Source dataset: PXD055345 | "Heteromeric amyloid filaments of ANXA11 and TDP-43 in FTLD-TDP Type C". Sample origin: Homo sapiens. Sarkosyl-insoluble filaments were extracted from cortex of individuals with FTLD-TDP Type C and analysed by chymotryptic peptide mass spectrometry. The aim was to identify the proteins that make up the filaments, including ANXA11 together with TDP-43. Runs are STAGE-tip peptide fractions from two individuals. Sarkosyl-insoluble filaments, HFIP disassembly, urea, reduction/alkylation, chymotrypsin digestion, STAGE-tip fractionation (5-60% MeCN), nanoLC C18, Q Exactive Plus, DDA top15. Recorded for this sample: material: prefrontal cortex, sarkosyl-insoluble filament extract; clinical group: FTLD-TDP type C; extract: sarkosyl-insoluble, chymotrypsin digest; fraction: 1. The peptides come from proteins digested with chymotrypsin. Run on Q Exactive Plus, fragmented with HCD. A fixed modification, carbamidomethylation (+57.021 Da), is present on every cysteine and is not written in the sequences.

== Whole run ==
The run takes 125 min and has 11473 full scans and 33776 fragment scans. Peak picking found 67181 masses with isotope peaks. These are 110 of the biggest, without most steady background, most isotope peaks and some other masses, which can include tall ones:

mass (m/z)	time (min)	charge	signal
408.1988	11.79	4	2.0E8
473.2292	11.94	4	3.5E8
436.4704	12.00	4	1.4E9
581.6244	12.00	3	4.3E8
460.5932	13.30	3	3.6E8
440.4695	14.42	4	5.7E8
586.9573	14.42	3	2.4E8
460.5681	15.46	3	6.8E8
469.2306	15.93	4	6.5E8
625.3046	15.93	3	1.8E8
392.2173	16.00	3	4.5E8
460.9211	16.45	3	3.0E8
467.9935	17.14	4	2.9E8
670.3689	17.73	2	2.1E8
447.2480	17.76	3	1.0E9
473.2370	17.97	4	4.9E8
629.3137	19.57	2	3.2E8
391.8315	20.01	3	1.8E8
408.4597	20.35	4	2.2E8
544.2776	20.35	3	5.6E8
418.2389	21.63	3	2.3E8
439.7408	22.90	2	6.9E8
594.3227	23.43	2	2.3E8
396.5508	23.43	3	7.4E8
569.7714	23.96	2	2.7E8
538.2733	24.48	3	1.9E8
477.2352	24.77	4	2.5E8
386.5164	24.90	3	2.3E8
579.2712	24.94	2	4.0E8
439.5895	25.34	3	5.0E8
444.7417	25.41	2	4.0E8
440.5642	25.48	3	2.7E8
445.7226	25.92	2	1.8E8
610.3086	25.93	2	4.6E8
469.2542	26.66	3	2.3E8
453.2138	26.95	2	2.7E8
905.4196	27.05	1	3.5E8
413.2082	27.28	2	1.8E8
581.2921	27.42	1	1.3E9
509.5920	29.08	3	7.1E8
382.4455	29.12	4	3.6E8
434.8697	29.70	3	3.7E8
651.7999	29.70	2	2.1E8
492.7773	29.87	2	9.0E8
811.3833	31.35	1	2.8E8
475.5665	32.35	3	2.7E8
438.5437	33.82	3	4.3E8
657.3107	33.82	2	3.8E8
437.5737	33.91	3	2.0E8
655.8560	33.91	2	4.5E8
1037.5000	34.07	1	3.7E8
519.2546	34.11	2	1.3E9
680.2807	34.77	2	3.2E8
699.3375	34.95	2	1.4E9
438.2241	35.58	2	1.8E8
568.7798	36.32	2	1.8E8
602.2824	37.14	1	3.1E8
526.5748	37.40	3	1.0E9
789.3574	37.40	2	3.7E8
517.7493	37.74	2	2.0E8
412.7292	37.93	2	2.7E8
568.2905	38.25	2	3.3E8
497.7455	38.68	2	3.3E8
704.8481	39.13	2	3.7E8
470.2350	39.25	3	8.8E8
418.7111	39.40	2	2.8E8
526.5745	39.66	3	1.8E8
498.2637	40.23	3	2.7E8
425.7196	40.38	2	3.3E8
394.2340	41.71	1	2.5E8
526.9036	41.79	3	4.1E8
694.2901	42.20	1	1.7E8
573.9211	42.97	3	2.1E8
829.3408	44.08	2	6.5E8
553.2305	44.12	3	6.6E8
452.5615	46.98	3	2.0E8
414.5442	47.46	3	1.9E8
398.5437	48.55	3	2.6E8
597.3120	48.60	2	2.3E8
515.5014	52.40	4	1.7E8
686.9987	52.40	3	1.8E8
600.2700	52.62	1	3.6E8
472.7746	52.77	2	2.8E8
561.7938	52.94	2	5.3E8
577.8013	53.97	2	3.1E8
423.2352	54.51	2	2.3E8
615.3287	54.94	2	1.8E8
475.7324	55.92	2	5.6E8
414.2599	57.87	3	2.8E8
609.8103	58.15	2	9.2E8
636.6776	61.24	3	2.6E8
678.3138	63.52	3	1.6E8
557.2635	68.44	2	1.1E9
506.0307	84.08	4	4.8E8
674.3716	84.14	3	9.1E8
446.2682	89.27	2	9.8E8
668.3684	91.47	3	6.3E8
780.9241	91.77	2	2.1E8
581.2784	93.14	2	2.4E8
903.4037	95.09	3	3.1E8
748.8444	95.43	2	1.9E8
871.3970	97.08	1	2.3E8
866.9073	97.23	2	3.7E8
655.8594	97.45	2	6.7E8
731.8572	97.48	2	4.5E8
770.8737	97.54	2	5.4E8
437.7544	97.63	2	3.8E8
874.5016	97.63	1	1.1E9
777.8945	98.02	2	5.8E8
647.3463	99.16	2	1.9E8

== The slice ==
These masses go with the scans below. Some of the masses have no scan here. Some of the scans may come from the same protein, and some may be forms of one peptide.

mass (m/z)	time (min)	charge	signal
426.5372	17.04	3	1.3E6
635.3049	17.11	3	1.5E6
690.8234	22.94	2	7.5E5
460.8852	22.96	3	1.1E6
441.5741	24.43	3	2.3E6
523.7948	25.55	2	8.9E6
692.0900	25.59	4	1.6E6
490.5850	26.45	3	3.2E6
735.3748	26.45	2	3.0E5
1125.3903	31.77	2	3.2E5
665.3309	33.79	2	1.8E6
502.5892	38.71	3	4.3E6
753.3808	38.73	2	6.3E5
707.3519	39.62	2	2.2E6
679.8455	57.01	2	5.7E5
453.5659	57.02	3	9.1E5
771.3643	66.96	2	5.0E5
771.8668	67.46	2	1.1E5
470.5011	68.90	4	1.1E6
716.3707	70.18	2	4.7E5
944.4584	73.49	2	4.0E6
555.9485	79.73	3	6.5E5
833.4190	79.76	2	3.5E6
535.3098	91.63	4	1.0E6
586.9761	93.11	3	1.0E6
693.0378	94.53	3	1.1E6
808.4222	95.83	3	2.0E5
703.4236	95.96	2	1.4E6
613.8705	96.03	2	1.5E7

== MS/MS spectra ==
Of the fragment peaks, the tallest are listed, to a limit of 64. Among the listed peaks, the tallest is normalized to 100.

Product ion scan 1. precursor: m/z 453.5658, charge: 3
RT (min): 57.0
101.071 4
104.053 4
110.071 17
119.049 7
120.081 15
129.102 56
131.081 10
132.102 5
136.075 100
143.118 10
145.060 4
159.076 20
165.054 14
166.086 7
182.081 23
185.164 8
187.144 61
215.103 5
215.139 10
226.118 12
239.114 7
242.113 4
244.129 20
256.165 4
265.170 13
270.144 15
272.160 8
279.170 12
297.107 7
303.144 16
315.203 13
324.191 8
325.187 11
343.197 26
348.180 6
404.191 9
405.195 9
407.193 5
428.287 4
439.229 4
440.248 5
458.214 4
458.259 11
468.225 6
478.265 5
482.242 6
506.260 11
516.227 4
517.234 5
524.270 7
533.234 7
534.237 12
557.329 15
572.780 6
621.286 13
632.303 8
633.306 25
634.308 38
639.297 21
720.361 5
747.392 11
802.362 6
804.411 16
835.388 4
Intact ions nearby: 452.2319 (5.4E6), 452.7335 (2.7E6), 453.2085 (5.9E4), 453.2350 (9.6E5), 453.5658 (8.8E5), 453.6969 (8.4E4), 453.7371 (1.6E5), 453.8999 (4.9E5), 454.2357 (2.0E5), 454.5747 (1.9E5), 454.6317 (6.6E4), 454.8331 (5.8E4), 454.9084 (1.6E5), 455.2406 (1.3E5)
Suggested sequence: TIKDVYDKVDY
Match confidence: 0.99
Close rivals: none in contention
Protein: Flotillin-2 (FLOT2, Q14254)
Peak annotations: 136.075: immonium Y; 182.081: y1; 187.144: a2; 215.139: b2; 279.170: b5++; 297.107: y2; 343.197: int(KDV); 407.193: int(YDK); 440.248: b4-H2O; 458.259: b4; 506.260: y4-H2O; 524.270: y4; 557.329: b5; 572.780: y9++; 621.286: y5-H2O; 639.297: y5; 802.362: y6

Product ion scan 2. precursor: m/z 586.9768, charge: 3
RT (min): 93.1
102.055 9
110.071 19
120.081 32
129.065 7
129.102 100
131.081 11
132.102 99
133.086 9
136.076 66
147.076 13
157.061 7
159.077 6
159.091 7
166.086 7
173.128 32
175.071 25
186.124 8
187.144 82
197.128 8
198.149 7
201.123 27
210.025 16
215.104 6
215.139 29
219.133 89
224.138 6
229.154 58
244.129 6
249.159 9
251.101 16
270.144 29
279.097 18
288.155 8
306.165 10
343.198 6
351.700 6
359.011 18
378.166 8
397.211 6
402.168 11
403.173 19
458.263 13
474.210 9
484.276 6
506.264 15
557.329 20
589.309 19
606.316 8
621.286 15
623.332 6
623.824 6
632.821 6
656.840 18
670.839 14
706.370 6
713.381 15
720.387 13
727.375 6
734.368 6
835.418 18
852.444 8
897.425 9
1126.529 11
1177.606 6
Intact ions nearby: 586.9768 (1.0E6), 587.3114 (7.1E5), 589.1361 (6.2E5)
Relative to scan 1, the neutral mass is about 400.23 Da heavier. The peaks in common include scan 1's b2, b4 and b5.
Suggested sequence: TIKDVYDKVDYLSSL
Match confidence: 0.99
Close rivals: none in contention
Protein: Flotillin-2 (FLOT2, Q14254)
Peak annotations: 132.102: y1; 136.076: immonium Y; 147.076: int(SS-CO); 157.061: int(SS-H2O); 175.071: int(SS); 187.144: a2; 197.128: b2-H2O; 201.123: y2-H2O; 215.104: int(DV); 215.139: b2; 219.133: y2; 244.129: int(KD); 251.101: int(YD-CO); 279.097: int(YD); 288.155: y3-H2O; 306.165: y3; 343.198: int(KDV); 378.166: int(DVY); 458.263: b4; 506.264: int(KDVY); 557.329: b5; 589.309: b10++; 670.839: b11++; 720.387: b6; 727.375: b12++; 835.418: b7; 1177.606: b10

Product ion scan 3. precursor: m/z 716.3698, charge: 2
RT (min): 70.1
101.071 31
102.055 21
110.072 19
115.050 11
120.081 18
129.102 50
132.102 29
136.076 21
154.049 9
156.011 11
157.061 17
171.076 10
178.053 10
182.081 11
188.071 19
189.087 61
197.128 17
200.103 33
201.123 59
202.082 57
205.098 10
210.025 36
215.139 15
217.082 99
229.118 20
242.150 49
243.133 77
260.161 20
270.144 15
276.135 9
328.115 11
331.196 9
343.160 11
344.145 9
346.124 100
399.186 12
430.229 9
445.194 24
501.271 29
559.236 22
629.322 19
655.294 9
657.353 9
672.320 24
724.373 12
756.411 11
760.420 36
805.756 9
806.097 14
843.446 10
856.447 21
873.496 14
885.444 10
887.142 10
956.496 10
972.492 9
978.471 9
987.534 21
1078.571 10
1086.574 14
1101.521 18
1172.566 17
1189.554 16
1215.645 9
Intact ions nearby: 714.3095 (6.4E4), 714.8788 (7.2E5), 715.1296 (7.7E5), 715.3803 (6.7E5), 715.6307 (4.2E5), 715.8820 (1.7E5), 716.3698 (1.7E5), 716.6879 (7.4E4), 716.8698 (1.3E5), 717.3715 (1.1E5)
Suggested sequence: SEEVNIKTAEAQL
Match confidence: 0.99
Close rivals: none in contention
Protein: Flotillin-2 (FLOT2, Q14254)
Peak annotations: 101.071: immonium Q; 102.055: immonium E; 132.102: y1; 189.087: a2; 200.103: int(AQ); 201.123: int(EV-CO); 217.082: b2; 229.118: int(EV); 242.150: y2-H2O; 243.133: y2-NH3; 260.161: y2; 328.115: b3-H2O; 331.196: y3; 343.160: int(EVN); 346.124: b3; 430.229: int(KTAE); 445.194: b4; 559.236: b5; 655.294: b6-NH3; 672.320: b6; 760.420: y7; 873.496: y8; 972.492: b9; 987.534: y9; 1101.521: b10; 1172.566: b11; 1215.645: y11

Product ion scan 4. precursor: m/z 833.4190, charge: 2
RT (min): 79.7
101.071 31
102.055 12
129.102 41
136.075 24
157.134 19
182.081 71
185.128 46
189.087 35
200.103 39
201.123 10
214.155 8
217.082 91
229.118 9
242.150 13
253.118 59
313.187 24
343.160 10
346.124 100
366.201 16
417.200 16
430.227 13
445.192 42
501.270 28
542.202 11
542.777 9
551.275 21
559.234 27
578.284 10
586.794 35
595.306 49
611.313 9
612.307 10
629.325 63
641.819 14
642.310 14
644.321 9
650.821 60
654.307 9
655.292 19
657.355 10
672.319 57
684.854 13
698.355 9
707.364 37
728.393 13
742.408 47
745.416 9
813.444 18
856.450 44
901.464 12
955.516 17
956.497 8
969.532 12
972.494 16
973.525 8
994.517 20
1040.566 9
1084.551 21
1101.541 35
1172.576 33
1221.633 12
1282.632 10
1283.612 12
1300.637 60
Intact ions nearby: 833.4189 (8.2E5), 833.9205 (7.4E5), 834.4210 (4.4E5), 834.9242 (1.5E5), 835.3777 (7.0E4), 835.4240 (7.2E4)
Compared with scan 3, the neutral mass is about 234.10 Da heavier. The peaks in common include scan 3's b2, b3, b4, b5, b6, b9, b10 and b11. Moved by the same mass: that scan's y1 to 366.201 (y3 here), y7 to 994.517 (y9 here).
Suggested sequence: SEEVNIKTAEAQLAY
Match confidence: 0.99
Close rivals: none in contention
Protein: Flotillin-2 (FLOT2, Q14254)
Peak annotations: 101.071: immonium Q; 102.055: immonium E; 136.075: immonium Y; 157.134: int(LA-CO); 182.081: y1; 185.128: int(LA); 189.087: a2; 200.103: int(AQ); 201.123: int(EV-CO); 214.155: int(QL-CO); 217.082: b2; 229.118: int(EV); 242.150: int(QL); 253.118: y2; 313.187: int(AQL); 343.160: int(EVN); 346.124: b3; 366.201: y3; 417.200: a4; 430.227: int(KTAE); 445.192: b4; 551.275: b10++; 559.234: b5; 578.284: b11-NH3++; 586.794: b11++; 641.819: b12-H2O++; 642.310: b12-NH3++; 644.321: a6; 650.821: b12++; 654.307: b6-H2O; 655.292: b6-NH3; 672.319: b6; 698.355: b13-H2O++; 707.364: b13++; 901.464: b8; 972.494: b9; 994.517: y9; 1101.541: b10; 1172.576: b11; 1282.632: b12-H2O; 1283.612: b12-NH3; 1300.637: b12

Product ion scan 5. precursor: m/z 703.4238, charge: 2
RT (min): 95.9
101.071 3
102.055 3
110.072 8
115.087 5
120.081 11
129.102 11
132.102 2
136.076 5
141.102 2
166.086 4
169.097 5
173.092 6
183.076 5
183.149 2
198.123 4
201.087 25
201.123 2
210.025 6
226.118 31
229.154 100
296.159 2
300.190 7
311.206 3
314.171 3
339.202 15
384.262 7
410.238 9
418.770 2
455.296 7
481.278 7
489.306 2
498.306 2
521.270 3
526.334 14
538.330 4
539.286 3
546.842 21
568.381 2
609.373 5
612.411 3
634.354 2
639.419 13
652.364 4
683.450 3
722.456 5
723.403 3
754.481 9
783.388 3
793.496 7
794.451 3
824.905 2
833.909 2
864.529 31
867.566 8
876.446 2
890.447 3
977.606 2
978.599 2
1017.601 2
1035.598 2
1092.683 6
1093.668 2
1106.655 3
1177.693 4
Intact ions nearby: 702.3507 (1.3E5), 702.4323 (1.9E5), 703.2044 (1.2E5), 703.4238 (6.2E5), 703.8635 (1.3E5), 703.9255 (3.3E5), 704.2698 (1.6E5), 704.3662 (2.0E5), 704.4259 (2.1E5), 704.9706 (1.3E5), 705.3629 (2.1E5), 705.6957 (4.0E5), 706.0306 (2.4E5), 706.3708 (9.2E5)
Suggested sequence: EALPQIAAKIAAPL
Match confidence: 0.99
Close rivals: none in contention
Protein: Flotillin-2 (FLOT2, Q14254)
Peak annotations: 101.071: immonium Q; 102.055: a1; 132.102: y1; 141.102: int(AP-CO); 169.097: int(AP); 173.092: a2; 183.076: b2-H2O; 198.123: int(PQ-CO); 201.087: b2; 226.118: int(PQ); 229.154: y2; 296.159: b3-H2O; 300.190: y3; 314.171: b3; 339.202: int(LPQ); 384.262: int(IAAK); 410.238: int(ALPQ); 481.278: int(PQIAA); 521.270: b5-H2O; 538.330: y11-NH3++; 539.286: b5; 546.842: y11++; 609.373: int(PQIAAK); 612.411: y6; 634.354: b6-H2O; 652.364: b6; 683.450: y7; 723.403: b7; 754.481: y8; 867.566: y9; 978.599: y10-NH3; 1017.601: b10-H2O; 1092.683: y11; 1106.655: b11; 1177.693: b12

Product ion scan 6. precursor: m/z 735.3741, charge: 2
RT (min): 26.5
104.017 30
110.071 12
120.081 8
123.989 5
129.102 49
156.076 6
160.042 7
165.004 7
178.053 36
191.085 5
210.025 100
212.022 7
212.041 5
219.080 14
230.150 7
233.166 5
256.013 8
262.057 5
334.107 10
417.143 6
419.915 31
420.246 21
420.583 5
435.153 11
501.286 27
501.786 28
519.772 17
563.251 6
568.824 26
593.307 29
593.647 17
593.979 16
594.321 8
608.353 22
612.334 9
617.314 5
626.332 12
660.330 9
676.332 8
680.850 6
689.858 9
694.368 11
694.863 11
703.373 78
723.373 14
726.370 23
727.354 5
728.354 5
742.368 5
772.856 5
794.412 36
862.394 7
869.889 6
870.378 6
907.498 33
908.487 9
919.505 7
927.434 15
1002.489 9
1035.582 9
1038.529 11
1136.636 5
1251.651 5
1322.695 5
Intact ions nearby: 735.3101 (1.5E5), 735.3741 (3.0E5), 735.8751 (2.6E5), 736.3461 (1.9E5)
Suggested sequence: M(+15.99)ADTKIADSKRAF
Match confidence: 0.99
Close rivals: none in contention
Protein: Flotillin-2 (FLOT2, Q14254)
Peak annotations: 120.081: immonium F; 191.085: a2; 219.080: b2; 334.107: b3; 417.143: b4-H2O; 435.153: b4; 563.251: b5; 568.824: y10++; 608.353: y5; 612.334: b6-CH4SO; 617.314: b11++; 626.332: y11++; 676.332: b6; 703.373: precursor-CH4SO++; 723.373: y6; 726.370: precursor-H2O++; 794.412: y7; 862.394: b8; 907.498: y8; 1035.582: y9; 1136.636: y10; 1251.651: y11; 1322.695: y12

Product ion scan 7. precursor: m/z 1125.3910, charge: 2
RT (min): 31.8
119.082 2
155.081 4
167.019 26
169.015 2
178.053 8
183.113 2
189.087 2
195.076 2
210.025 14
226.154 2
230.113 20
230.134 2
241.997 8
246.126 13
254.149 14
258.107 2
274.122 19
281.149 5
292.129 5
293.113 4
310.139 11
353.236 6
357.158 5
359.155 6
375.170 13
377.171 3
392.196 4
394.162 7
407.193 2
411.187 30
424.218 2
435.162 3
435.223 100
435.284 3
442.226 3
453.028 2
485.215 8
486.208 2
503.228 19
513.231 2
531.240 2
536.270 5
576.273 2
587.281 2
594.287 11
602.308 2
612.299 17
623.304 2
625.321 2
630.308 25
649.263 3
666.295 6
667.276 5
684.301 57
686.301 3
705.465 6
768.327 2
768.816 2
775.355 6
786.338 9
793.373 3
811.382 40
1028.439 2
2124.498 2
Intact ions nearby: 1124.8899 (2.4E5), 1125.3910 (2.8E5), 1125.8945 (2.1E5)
Suggested sequence: no reliable match

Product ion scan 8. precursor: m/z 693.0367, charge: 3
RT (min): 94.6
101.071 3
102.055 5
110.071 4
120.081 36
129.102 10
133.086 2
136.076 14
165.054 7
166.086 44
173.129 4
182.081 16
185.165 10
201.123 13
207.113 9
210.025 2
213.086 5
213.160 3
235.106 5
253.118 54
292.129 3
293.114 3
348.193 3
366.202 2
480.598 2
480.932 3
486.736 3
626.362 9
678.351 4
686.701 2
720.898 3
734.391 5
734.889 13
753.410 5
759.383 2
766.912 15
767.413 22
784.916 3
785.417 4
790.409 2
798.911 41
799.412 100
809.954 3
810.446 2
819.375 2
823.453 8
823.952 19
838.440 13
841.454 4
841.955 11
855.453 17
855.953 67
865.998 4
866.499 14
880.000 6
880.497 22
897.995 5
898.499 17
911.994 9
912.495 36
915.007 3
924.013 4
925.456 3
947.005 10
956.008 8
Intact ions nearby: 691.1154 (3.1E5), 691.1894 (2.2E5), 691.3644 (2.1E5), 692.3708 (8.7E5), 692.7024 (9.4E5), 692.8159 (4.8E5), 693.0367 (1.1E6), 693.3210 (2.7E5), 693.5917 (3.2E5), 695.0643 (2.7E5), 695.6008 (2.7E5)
Suggested sequence: VREVAAPDVGRM(+15.99)GIEILSF with an M+2 precursor
Match confidence: 0.90
Close rivals: none in contention
Protein: Flotillin-2 (FLOT2, Q14254)
Peak annotations: 102.055: immonium E; 120.081: b2-NH3++; 166.086: y1; 235.106: y2-H2O; 253.118: y2; 348.193: y3-H2O; 366.202: y3; 626.362: b6; 734.391: b14++; 734.889: b14++ isotope; 798.911: b15++; 799.412: b15++ isotope; 810.446: a8; 838.440: b8; 855.453: b16++; 855.953: b16++ isotope; 911.994: b17++; 912.495: b17++ isotope; 947.005: b18-NH3++

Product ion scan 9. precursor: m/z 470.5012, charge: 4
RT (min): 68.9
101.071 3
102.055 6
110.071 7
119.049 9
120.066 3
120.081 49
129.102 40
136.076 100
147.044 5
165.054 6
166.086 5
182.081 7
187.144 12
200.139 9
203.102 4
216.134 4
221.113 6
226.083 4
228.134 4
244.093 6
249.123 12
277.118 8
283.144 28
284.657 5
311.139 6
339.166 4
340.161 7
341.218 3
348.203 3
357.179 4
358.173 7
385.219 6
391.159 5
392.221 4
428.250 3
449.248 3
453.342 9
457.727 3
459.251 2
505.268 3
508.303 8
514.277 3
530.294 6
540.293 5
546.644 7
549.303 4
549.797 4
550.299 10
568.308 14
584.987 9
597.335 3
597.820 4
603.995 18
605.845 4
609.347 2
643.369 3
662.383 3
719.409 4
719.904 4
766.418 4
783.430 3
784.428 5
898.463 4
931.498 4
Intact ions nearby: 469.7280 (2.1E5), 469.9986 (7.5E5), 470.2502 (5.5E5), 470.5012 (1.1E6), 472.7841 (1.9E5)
Suggested sequence: not identified

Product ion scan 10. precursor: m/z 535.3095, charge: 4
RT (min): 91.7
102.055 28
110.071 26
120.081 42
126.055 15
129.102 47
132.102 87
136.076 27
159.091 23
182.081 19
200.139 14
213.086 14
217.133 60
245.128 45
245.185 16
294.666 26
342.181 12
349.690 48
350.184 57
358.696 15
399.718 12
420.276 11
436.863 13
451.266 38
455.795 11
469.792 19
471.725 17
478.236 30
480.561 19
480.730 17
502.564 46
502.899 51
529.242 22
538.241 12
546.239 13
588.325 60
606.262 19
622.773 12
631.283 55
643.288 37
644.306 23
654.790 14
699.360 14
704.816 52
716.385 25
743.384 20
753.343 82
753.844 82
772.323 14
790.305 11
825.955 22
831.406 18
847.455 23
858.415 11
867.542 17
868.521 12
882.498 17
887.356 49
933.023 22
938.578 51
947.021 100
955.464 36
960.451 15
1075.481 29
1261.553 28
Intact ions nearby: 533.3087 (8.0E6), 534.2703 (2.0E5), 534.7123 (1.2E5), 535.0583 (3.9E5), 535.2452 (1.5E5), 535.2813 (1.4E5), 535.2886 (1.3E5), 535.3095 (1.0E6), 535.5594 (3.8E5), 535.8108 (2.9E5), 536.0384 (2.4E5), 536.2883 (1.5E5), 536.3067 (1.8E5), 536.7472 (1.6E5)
Suggested sequence: AKLVREVAAPDVGRMGIEIL with an M+1 precursor
Match confidence: 0.90
Close rivals: none in contention
Protein: Flotillin-2 (FLOT2, Q14254)
Peak annotations: 102.055: immonium E; 132.102: y1; 200.139: b2; 245.185: y2; 469.792: b9++; 825.955: b16++; 867.542: b8; 882.498: b17++; 938.578: b9; 947.021: b18++

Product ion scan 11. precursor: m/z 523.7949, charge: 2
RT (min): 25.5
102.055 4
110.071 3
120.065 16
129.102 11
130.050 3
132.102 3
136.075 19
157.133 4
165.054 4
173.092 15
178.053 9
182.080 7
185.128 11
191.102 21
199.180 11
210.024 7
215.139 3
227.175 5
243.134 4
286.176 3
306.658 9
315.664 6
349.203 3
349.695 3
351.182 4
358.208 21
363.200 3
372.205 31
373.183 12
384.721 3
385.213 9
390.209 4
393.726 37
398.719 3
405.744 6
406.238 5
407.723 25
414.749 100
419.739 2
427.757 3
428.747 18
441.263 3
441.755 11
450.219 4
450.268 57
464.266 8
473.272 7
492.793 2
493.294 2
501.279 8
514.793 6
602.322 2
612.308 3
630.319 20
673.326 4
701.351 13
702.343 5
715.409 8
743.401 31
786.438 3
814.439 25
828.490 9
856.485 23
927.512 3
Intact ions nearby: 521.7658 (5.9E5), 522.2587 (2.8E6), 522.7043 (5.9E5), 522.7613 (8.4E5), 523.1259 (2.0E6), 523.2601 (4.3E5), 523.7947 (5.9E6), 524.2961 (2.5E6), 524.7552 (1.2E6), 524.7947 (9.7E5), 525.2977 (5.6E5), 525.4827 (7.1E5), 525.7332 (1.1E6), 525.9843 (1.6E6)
Suggested sequence: RTDKELIAT
Match confidence: 0.99
Close rivals: none in contention
Protein: Flotillin-2 (FLOT2, Q14254)
Peak annotations: 102.055: y1-H2O; 120.065: y1; 173.092: y2-H2O; 191.102: y2; 286.176: y3-H2O; 306.658: b5-H2O++; 315.664: b5++; 363.200: b6-H2O++; 372.205: b6++; 373.183: b3; 419.739: b7-H2O++; 428.747: b7++; 464.266: b8++; 501.279: b4; 514.793: precursor-H2O++; 602.322: a5; 612.308: b5-H2O; 630.319: b5; 715.409: a6; 743.401: b6; 828.490: a7; 856.485: b7

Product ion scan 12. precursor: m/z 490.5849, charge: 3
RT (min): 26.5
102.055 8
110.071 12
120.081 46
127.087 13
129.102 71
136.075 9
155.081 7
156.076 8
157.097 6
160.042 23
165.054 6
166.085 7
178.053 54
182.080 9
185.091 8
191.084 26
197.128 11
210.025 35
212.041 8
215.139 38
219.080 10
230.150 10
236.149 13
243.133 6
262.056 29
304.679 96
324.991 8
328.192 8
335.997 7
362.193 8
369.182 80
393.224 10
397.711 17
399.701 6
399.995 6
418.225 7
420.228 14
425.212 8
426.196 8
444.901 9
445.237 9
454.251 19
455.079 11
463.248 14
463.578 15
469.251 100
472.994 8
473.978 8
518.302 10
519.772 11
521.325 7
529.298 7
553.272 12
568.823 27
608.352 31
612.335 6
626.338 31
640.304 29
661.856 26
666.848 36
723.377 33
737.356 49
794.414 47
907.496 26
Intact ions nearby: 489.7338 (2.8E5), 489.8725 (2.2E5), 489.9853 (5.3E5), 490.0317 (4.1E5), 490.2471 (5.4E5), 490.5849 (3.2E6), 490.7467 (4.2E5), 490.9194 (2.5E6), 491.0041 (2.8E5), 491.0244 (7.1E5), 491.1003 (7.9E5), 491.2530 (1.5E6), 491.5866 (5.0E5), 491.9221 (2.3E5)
The same neutral mass as scan 6, at another charge and at about the same time. Shared peaks include scan 6's b2, y5, y6, y7, y8, y10++ and y11++.
Suggested sequence: M(+15.99)ADTKIADSKRAF
Match confidence: 0.99
Close rivals: none in contention
Protein: Flotillin-2 (FLOT2, Q14254)
Peak annotations: 120.081: immonium F; 155.081: b2-CH4SO; 166.085: y1; 191.084: a2; 219.080: b2; 304.679: y5++; 362.193: y6++; 393.224: y3; 397.711: y7++; 454.251: y8++; 469.251: precursor-CH4SO+++; 518.302: y9++; 521.325: y4; 568.823: y10++; 608.352: y5; 612.335: b6-CH4SO; 626.338: y11++; 661.856: y12++; 723.377: y6; 794.414: y7; 907.496: y8

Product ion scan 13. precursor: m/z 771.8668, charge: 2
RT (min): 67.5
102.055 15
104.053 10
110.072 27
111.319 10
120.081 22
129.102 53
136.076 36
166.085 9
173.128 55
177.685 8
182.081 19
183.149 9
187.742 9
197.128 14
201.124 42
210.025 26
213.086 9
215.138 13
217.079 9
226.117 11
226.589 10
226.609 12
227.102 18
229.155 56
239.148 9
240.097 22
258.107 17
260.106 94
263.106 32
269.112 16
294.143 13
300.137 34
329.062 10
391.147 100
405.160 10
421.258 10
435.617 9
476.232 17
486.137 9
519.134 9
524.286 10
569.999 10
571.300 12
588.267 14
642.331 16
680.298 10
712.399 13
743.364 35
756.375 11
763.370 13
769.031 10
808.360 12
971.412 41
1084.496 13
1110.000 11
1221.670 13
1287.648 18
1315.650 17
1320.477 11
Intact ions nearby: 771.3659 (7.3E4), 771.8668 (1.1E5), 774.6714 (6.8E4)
Suggested sequence: TVEQIYQDRDQF with an M+1 precursor
Match confidence: 0.99
Close rivals: none in contention
Protein: Flotillin-2 (FLOT2, Q14254)
Peak annotations: 102.055: immonium E; 120.081: immonium F; 136.076: immonium Y; 166.085: y1; 173.128: a2; 201.124: b2; 294.143: y2; 571.300: b5; 680.298: y5; 808.360: y6; 971.412: y7; 1084.496: y8

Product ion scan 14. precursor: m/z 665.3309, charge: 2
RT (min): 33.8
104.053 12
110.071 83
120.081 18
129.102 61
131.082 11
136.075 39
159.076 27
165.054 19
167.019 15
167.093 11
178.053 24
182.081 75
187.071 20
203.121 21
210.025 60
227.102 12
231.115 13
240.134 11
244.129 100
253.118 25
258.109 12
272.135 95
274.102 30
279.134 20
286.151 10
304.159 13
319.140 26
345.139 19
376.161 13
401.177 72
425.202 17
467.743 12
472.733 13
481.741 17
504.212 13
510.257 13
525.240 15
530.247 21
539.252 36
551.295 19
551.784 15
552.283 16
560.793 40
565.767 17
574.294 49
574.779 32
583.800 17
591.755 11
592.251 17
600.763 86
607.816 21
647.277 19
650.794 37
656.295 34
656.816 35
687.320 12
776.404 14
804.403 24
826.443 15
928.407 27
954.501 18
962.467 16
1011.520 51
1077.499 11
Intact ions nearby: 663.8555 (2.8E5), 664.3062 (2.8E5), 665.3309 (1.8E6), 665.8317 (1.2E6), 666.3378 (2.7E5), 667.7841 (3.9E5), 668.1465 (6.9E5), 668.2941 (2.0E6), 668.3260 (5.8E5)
Suggested sequence: DRVLVNEQGHY
Match confidence: 0.99
Close rivals: none in contention
Protein: Complement C1q tumor necrosis factor-related protein 5 (C1QTNF5, Q9BXJ0)
Peak annotations: 110.071: immonium H; 136.075: immonium Y; 182.081: y1; 272.135: b2; 319.140: y2; 376.161: y3; 607.816: y10++; 656.816: precursor-NH3++; 826.443: b7; 954.501: b8; 1011.520: b9

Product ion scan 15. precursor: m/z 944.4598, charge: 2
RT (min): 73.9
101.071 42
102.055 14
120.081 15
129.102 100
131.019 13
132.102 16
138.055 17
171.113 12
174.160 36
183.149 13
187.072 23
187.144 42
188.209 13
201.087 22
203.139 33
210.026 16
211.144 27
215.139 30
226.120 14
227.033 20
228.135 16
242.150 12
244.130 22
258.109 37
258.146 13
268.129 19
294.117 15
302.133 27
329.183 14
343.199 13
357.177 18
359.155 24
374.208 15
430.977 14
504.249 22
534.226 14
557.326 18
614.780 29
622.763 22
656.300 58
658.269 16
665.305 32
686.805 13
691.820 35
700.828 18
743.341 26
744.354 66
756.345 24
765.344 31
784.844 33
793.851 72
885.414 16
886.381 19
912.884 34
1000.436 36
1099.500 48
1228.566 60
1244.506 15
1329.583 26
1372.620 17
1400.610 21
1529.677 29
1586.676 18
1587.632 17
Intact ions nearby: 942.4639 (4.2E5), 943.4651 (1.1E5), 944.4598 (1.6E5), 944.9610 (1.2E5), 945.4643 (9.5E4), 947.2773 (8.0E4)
Suggested sequence: TLQPRCEDVETAEGVAL
Match confidence: 0.99
Close rivals: none in contention
Protein: Flotillin-2 (FLOT2, Q14254)
Peak annotations: 101.071: immonium Q; 102.055: immonium E; 132.102: y1; 187.144: a2; 203.139: y2; 215.139: b2; 228.135: int(GVA); 258.109: int(AEG); 302.133: int(ETA); 343.199: b3; 357.177: int(AEGV); 359.155: int(TAEG); 614.780: b10++; 656.300: b11-H2O++; 665.305: b11++; 691.820: b12-H2O++; 700.828: b12++; 756.345: b13-H2O++; 765.344: b13++; 784.844: b14-H2O++; 793.851: b14++; 885.414: b7; 1000.436: b8; 1099.500: b9; 1228.566: b10; 1329.583: b11; 1529.677: b13; 1586.676: b14

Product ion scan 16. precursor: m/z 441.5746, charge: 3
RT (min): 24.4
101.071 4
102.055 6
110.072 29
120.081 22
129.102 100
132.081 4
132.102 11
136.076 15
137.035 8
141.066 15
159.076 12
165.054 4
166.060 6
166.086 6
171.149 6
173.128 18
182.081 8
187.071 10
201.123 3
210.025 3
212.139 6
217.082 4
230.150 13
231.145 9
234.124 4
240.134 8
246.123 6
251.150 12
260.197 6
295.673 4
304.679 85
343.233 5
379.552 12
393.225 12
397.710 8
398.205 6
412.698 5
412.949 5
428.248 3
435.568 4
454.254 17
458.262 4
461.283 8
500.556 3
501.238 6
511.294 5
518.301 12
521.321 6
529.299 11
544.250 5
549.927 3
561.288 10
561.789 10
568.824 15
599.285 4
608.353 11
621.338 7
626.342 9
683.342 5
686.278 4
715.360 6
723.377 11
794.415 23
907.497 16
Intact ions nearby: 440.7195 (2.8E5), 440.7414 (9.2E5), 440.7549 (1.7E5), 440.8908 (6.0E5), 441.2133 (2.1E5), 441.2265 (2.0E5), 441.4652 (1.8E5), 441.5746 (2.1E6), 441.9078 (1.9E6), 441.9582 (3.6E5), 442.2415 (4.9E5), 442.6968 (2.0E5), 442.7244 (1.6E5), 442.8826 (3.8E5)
Relative to scan 12, the neutral mass is about 147.03 Da lighter. Shared peaks include scan 12's y6, y7, y7++, y8, y8++, y9++, y10++ and y11++.
Suggested sequence: ADTKIADSKRAF
Match confidence: 0.99
Close rivals: none in contention
Protein: Flotillin-2 (FLOT2, Q14254)
Peak annotations: 120.081: immonium F; 159.076: a2; 166.086: y1; 187.071: b2; 212.139: int(TK-H2O); 217.082: int(DT); 230.150: int(TK); 295.673: y5-H2O++; 304.679: y5++; 343.233: int(TKI); 379.552: y10+++; 393.225: y3; 397.710: y7++; 398.205: b4-H2O; 428.248: int(KIAD); 435.568: precursor-H2O+++; 454.254: y8++; 458.262: int(DTKI); 518.301: y9++; 521.321: y4; 529.299: b5; 568.824: y10++; 608.353: y5; 626.342: y11++; 715.360: b7; 723.377: y6; 794.415: y7; 907.497: y8

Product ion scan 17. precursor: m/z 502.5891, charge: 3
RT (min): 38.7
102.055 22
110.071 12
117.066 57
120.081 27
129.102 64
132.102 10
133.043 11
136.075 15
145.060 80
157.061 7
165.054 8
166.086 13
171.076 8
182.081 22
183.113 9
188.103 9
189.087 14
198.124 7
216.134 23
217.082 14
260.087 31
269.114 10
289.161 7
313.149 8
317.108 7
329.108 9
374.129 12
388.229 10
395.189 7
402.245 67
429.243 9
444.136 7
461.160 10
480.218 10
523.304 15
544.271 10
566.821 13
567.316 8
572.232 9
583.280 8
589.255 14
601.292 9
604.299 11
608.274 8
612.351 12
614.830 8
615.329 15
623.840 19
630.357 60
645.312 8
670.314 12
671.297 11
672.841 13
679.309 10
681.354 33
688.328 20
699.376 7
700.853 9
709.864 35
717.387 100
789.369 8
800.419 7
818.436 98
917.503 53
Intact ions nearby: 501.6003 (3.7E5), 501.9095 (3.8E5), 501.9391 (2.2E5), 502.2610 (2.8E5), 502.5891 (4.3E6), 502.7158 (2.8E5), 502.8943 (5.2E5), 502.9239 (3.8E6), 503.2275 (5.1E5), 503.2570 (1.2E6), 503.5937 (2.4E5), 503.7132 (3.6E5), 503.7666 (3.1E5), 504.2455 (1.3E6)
Suggested sequence: SGDNSKVTSEVNRL
Match confidence: 0.99
Close rivals: none in contention
Protein: Flotillin-2 (FLOT2, Q14254)
Peak annotations: 102.055: immonium E; 117.066: a2; 132.102: y1; 145.060: b2; 171.076: int(TS-H2O); 189.087: int(TS); 198.124: int(SK-H2O); 216.134: int(SK); 217.082: int(SE); 260.087: b3; 317.108: int(DNS); 374.129: b4; 395.189: b8++; 402.245: y3; 429.243: int(NSKV); 444.136: b5-NH3; 461.160: b5; 523.304: y9++; 566.821: y10++; 572.232: b6-NH3; 589.255: b6; 612.351: y5-H2O; 614.830: y11-H2O++; 615.329: y11-NH3++; 623.840: y11++; 630.357: y5; 670.314: b7-H2O; 671.297: b7-NH3; 672.841: y12-NH3++; 681.354: y12++; 688.328: b7; 699.376: y6-H2O; 700.853: y13-H2O++; 709.864: y13++; 717.387: y6; 789.369: b8; 800.419: y7-H2O; 818.436: y7; 917.503: y8

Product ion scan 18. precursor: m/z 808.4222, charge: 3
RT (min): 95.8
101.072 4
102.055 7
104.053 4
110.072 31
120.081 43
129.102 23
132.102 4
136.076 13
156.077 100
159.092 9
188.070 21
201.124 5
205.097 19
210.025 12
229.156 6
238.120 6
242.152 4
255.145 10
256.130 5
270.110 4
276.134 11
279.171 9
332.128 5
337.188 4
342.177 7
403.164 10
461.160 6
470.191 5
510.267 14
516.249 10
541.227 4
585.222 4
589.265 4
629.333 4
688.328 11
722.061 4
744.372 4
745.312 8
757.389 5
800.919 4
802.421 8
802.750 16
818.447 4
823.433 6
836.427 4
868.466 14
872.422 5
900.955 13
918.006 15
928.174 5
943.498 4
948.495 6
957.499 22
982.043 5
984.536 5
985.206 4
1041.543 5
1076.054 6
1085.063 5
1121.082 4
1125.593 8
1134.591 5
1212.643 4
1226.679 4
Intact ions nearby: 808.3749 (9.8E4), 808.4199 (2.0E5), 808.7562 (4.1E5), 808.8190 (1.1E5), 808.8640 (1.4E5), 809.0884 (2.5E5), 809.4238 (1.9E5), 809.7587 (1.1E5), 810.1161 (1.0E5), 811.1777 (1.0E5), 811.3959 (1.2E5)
Against scan 17, the neutral mass is about 917.50 Da heavier. Shared peaks include that scan's b5, b6 and b7. Moved by the same mass, divided by the ion's charge: scan 17's y9++ to 982.043 (y18++ here).
Suggested sequence: SGDNSKVTSEVNRLLAELPASVH
Match confidence: 0.99
Close rivals: none in contention
Protein: Flotillin-2 (FLOT2, Q14254)
Peak annotations: 102.055: immonium E; 110.072: immonium H; 156.077: y1; 201.124: int(VT); 238.120: int(PAS-H2O); 255.145: y2; 256.130: int(PAS); 342.177: y3; 461.160: b5; 510.267: y5; 589.265: b6; 688.328: b7; 722.061: y20+++; 744.372: b14++; 800.919: b15++; 802.421: precursor-H2O+++; 802.750: precursor-NH3+++; 823.433: y8; 836.427: b16++; 868.466: y16++; 900.955: b17++; 918.006: y17++; 948.495: b18-H2O++; 957.499: b18++; 982.043: y18++; 1041.543: b20++; 1076.054: b21-H2O++; 1085.063: b21++; 1125.593: b22-H2O++; 1134.591: b22++

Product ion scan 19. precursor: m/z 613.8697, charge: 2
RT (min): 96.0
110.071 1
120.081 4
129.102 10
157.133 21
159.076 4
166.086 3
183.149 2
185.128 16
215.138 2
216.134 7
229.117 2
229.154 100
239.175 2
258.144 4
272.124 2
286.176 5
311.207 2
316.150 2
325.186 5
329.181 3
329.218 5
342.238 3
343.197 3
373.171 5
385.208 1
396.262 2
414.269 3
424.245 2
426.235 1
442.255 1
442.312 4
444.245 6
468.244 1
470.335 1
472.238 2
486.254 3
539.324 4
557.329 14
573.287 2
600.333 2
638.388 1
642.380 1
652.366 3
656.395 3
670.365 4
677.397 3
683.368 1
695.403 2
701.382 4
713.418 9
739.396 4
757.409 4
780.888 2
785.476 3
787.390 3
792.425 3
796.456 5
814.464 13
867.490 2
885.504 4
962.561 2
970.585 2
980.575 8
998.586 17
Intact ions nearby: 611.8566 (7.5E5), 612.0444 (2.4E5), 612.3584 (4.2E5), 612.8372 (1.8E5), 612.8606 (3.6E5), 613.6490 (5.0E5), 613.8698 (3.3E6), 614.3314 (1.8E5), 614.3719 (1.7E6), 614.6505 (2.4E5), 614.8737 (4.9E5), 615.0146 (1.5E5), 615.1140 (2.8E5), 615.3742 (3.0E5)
Suggested sequence: ALTGVDLSKIPL
Match confidence: 0.99
Close rivals: none in contention
Protein: Flotillin-2 (FLOT2, Q14254)
Peak annotations: 157.133: a2; 159.076: int(TG); 185.128: b2; 215.138: int(LT); 216.134: int(SK); 229.117: int(DL); 229.154: y2; 258.144: int(TGV); 272.124: int(GVD); 286.176: b3; 311.207: int(LSK-H2O); 316.150: int(DLS); 325.186: b4-H2O; 329.218: int(LSK); 342.238: y3; 343.197: b4; 373.171: int(TGVD); 385.208: int(GVDL); 444.245: int(DLSK); 470.335: y4; 652.366: b7-H2O; 739.396: b8-H2O; 757.409: b8; 785.476: y7; 867.490: b9-H2O; 885.504: b9; 980.575: b10-H2O; 998.586: b10

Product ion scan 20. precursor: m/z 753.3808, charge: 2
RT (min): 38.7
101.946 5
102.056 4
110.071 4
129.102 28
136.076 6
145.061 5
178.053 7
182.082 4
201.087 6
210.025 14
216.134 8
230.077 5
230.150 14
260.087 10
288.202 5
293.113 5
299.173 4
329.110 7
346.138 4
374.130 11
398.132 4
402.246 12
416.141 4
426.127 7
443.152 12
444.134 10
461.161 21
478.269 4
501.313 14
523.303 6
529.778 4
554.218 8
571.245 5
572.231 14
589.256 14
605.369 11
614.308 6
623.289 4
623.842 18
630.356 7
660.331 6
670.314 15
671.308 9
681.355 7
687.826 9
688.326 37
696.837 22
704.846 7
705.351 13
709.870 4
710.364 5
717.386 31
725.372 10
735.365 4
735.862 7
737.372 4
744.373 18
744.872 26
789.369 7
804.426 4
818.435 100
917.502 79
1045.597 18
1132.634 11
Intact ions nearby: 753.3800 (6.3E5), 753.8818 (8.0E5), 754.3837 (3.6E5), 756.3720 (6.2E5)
Same neutral mass as scan 17, at another charge and at about the same time. Recurring here: scan 17's y5, y6, y7, y8, y9++, y11++, y12++ and y13++.
Suggested sequence: SGDNSKVTSEVNRL
Match confidence: 0.99
Close rivals: none in contention
Protein: Flotillin-2 (FLOT2, Q14254)
Peak annotations: 102.056: immonium E; 145.061: b2; 216.134: int(SK); 230.077: int(DN); 260.087: b3; 288.202: y2; 346.138: a4; 374.130: b4; 402.246: y3; 443.152: b5-H2O; 444.134: b5-NH3; 461.161: b5; 501.313: y4; 523.303: y9++; 571.245: b6-H2O; 572.231: b6-NH3; 589.256: b6; 623.842: y11++; 630.356: y5; 660.331: a7; 670.314: b7-H2O; 681.355: y12++; 687.826: b13++; 688.326: b7; 709.870: y13++; 717.386: y6; 744.373: precursor-H2O++; 744.872: precursor-NH3++; 789.369: b8; 818.435: y7; 917.502: y8; 1045.597: y9; 1132.634: y10

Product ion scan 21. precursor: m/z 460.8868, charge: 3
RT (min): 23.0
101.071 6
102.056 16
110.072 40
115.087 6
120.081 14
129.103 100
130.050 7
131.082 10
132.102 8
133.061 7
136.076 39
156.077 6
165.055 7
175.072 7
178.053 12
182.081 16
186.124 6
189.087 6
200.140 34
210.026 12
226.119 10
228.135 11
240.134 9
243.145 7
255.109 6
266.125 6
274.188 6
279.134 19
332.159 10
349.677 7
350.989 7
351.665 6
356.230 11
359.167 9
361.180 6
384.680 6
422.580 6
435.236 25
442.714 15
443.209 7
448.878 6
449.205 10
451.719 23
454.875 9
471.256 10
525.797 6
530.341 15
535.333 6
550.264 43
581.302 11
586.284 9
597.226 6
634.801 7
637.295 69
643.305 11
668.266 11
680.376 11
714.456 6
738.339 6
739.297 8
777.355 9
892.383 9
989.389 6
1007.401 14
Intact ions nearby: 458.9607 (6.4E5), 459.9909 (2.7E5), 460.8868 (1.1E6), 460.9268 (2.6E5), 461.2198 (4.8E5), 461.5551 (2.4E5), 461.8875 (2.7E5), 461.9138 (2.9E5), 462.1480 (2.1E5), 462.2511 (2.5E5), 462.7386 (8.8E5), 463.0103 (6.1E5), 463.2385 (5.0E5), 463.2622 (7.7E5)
Suggested sequence: KNIDDGTSDRPY
Match confidence: 0.90
Close rivals: none in contention
Protein: Large ribosomal subunit protein eL27 (RPL27, P61353)
Peak annotations: 136.076: immonium Y; 182.081: y1; 226.119: b2-NH3; 243.145: b2; 279.134: y2; 356.230: b3; 359.167: int(SDR); 435.236: y3; 471.256: b4; 550.264: y4; 586.284: b5; 637.295: y5; 643.305: b6; 738.339: y6; 777.355: y7-H2O; 892.383: y8-H2O; 1007.401: y9-H2O

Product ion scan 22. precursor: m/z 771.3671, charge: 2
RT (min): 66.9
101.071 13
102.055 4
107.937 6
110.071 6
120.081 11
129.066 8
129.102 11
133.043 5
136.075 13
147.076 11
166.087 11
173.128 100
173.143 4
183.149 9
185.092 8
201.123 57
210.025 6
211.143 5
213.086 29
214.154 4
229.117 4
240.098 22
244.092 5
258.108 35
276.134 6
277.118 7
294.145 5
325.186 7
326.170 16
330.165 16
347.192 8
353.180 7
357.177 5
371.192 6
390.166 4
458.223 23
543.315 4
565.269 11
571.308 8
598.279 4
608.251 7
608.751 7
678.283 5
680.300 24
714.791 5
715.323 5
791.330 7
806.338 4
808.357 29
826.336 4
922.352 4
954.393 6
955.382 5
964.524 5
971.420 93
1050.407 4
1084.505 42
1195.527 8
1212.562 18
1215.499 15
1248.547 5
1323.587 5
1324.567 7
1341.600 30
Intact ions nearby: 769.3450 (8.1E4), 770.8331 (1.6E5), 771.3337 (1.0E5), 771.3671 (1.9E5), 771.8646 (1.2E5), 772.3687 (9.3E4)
Suggested sequence: TVEQIYQDRDQF
Match confidence: 0.99
Close rivals: none in contention
Protein: Flotillin-2 (FLOT2, Q14254)
Peak annotations: 101.071: immonium Q; 102.055: immonium E; 120.081: immonium F; 136.075: immonium Y; 166.087: y1; 173.128: a2; 201.123: b2; 229.117: int(VE); 240.098: int(EQ-H2O); 244.092: int(QD); 258.108: int(EQ); 276.134: y2-H2O; 277.118: y2-NH3; 294.145: y2; 330.165: b3; 353.180: int(EQI-H2O); 357.177: int(VEQ); 371.192: int(EQI); 458.223: b4; 543.315: a5; 565.269: y4; 571.308: b5; 680.300: y5; 791.330: y6-NH3; 808.357: y6; 954.393: y7-NH3; 971.420: y7; 1084.505: y8; 1195.527: y9-NH3; 1212.562: y9; 1323.587: y10-H2O; 1324.567: y10-NH3; 1341.600: y10

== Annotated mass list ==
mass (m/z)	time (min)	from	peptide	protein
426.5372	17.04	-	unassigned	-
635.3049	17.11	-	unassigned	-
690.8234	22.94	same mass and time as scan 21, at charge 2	KNIDDGTSDRPY	RPL27
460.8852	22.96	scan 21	KNIDDGTSDRPY	RPL27
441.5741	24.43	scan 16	ADTKIADSKRAF	FLOT2
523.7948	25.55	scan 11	RTDKELIAT	FLOT2
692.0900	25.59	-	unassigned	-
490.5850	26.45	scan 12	M(+15.99)ADTKIADSKRAF	FLOT2
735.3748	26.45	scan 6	M(+15.99)ADTKIADSKRAF	FLOT2
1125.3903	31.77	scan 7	unassigned	-
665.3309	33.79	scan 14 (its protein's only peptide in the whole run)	DRVLVNEQGHY	C1QTNF5 (rests on one peptide)
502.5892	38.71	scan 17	SGDNSKVTSEVNRL	FLOT2
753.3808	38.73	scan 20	SGDNSKVTSEVNRL	FLOT2
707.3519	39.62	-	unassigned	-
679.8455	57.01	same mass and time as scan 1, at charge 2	TIKDVYDKVDY	FLOT2
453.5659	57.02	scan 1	TIKDVYDKVDY	FLOT2
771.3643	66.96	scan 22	TVEQIYQDRDQF	FLOT2
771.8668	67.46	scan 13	TVEQIYQDRDQF with an M+1 precursor	FLOT2
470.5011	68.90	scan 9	unassigned	-
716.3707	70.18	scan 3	SEEVNIKTAEAQL	FLOT2
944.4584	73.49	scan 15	TLQPRCEDVETAEGVAL	FLOT2
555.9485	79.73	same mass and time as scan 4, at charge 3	SEEVNIKTAEAQLAY	FLOT2
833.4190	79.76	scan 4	SEEVNIKTAEAQLAY	FLOT2
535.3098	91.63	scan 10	AKLVREVAAPDVGRMGIEIL with an M+1 precursor	FLOT2
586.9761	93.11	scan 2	TIKDVYDKVDYLSSL	FLOT2
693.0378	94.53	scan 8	VREVAAPDVGRM(+15.99)GIEILSF with an M+2 precursor	FLOT2
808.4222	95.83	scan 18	SGDNSKVTSEVNRLLAELPASVH	FLOT2
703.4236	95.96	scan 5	EALPQIAAKIAAPL	FLOT2
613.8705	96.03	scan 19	ALTGVDLSKIPL	FLOT2

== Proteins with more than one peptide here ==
- Scans 1, 2, 3, 4, 5, 6, 8, 10, 11, 12, 13, 15, 16, 17, 18, 19, 20 and 22: 15 peptides of Flotillin-2 (FLOT2, Q14254). These scans cover residues 51-67, 119-167, 207-219, 227-241, 277-285, 362-375 and 385-419 of its 428 residues.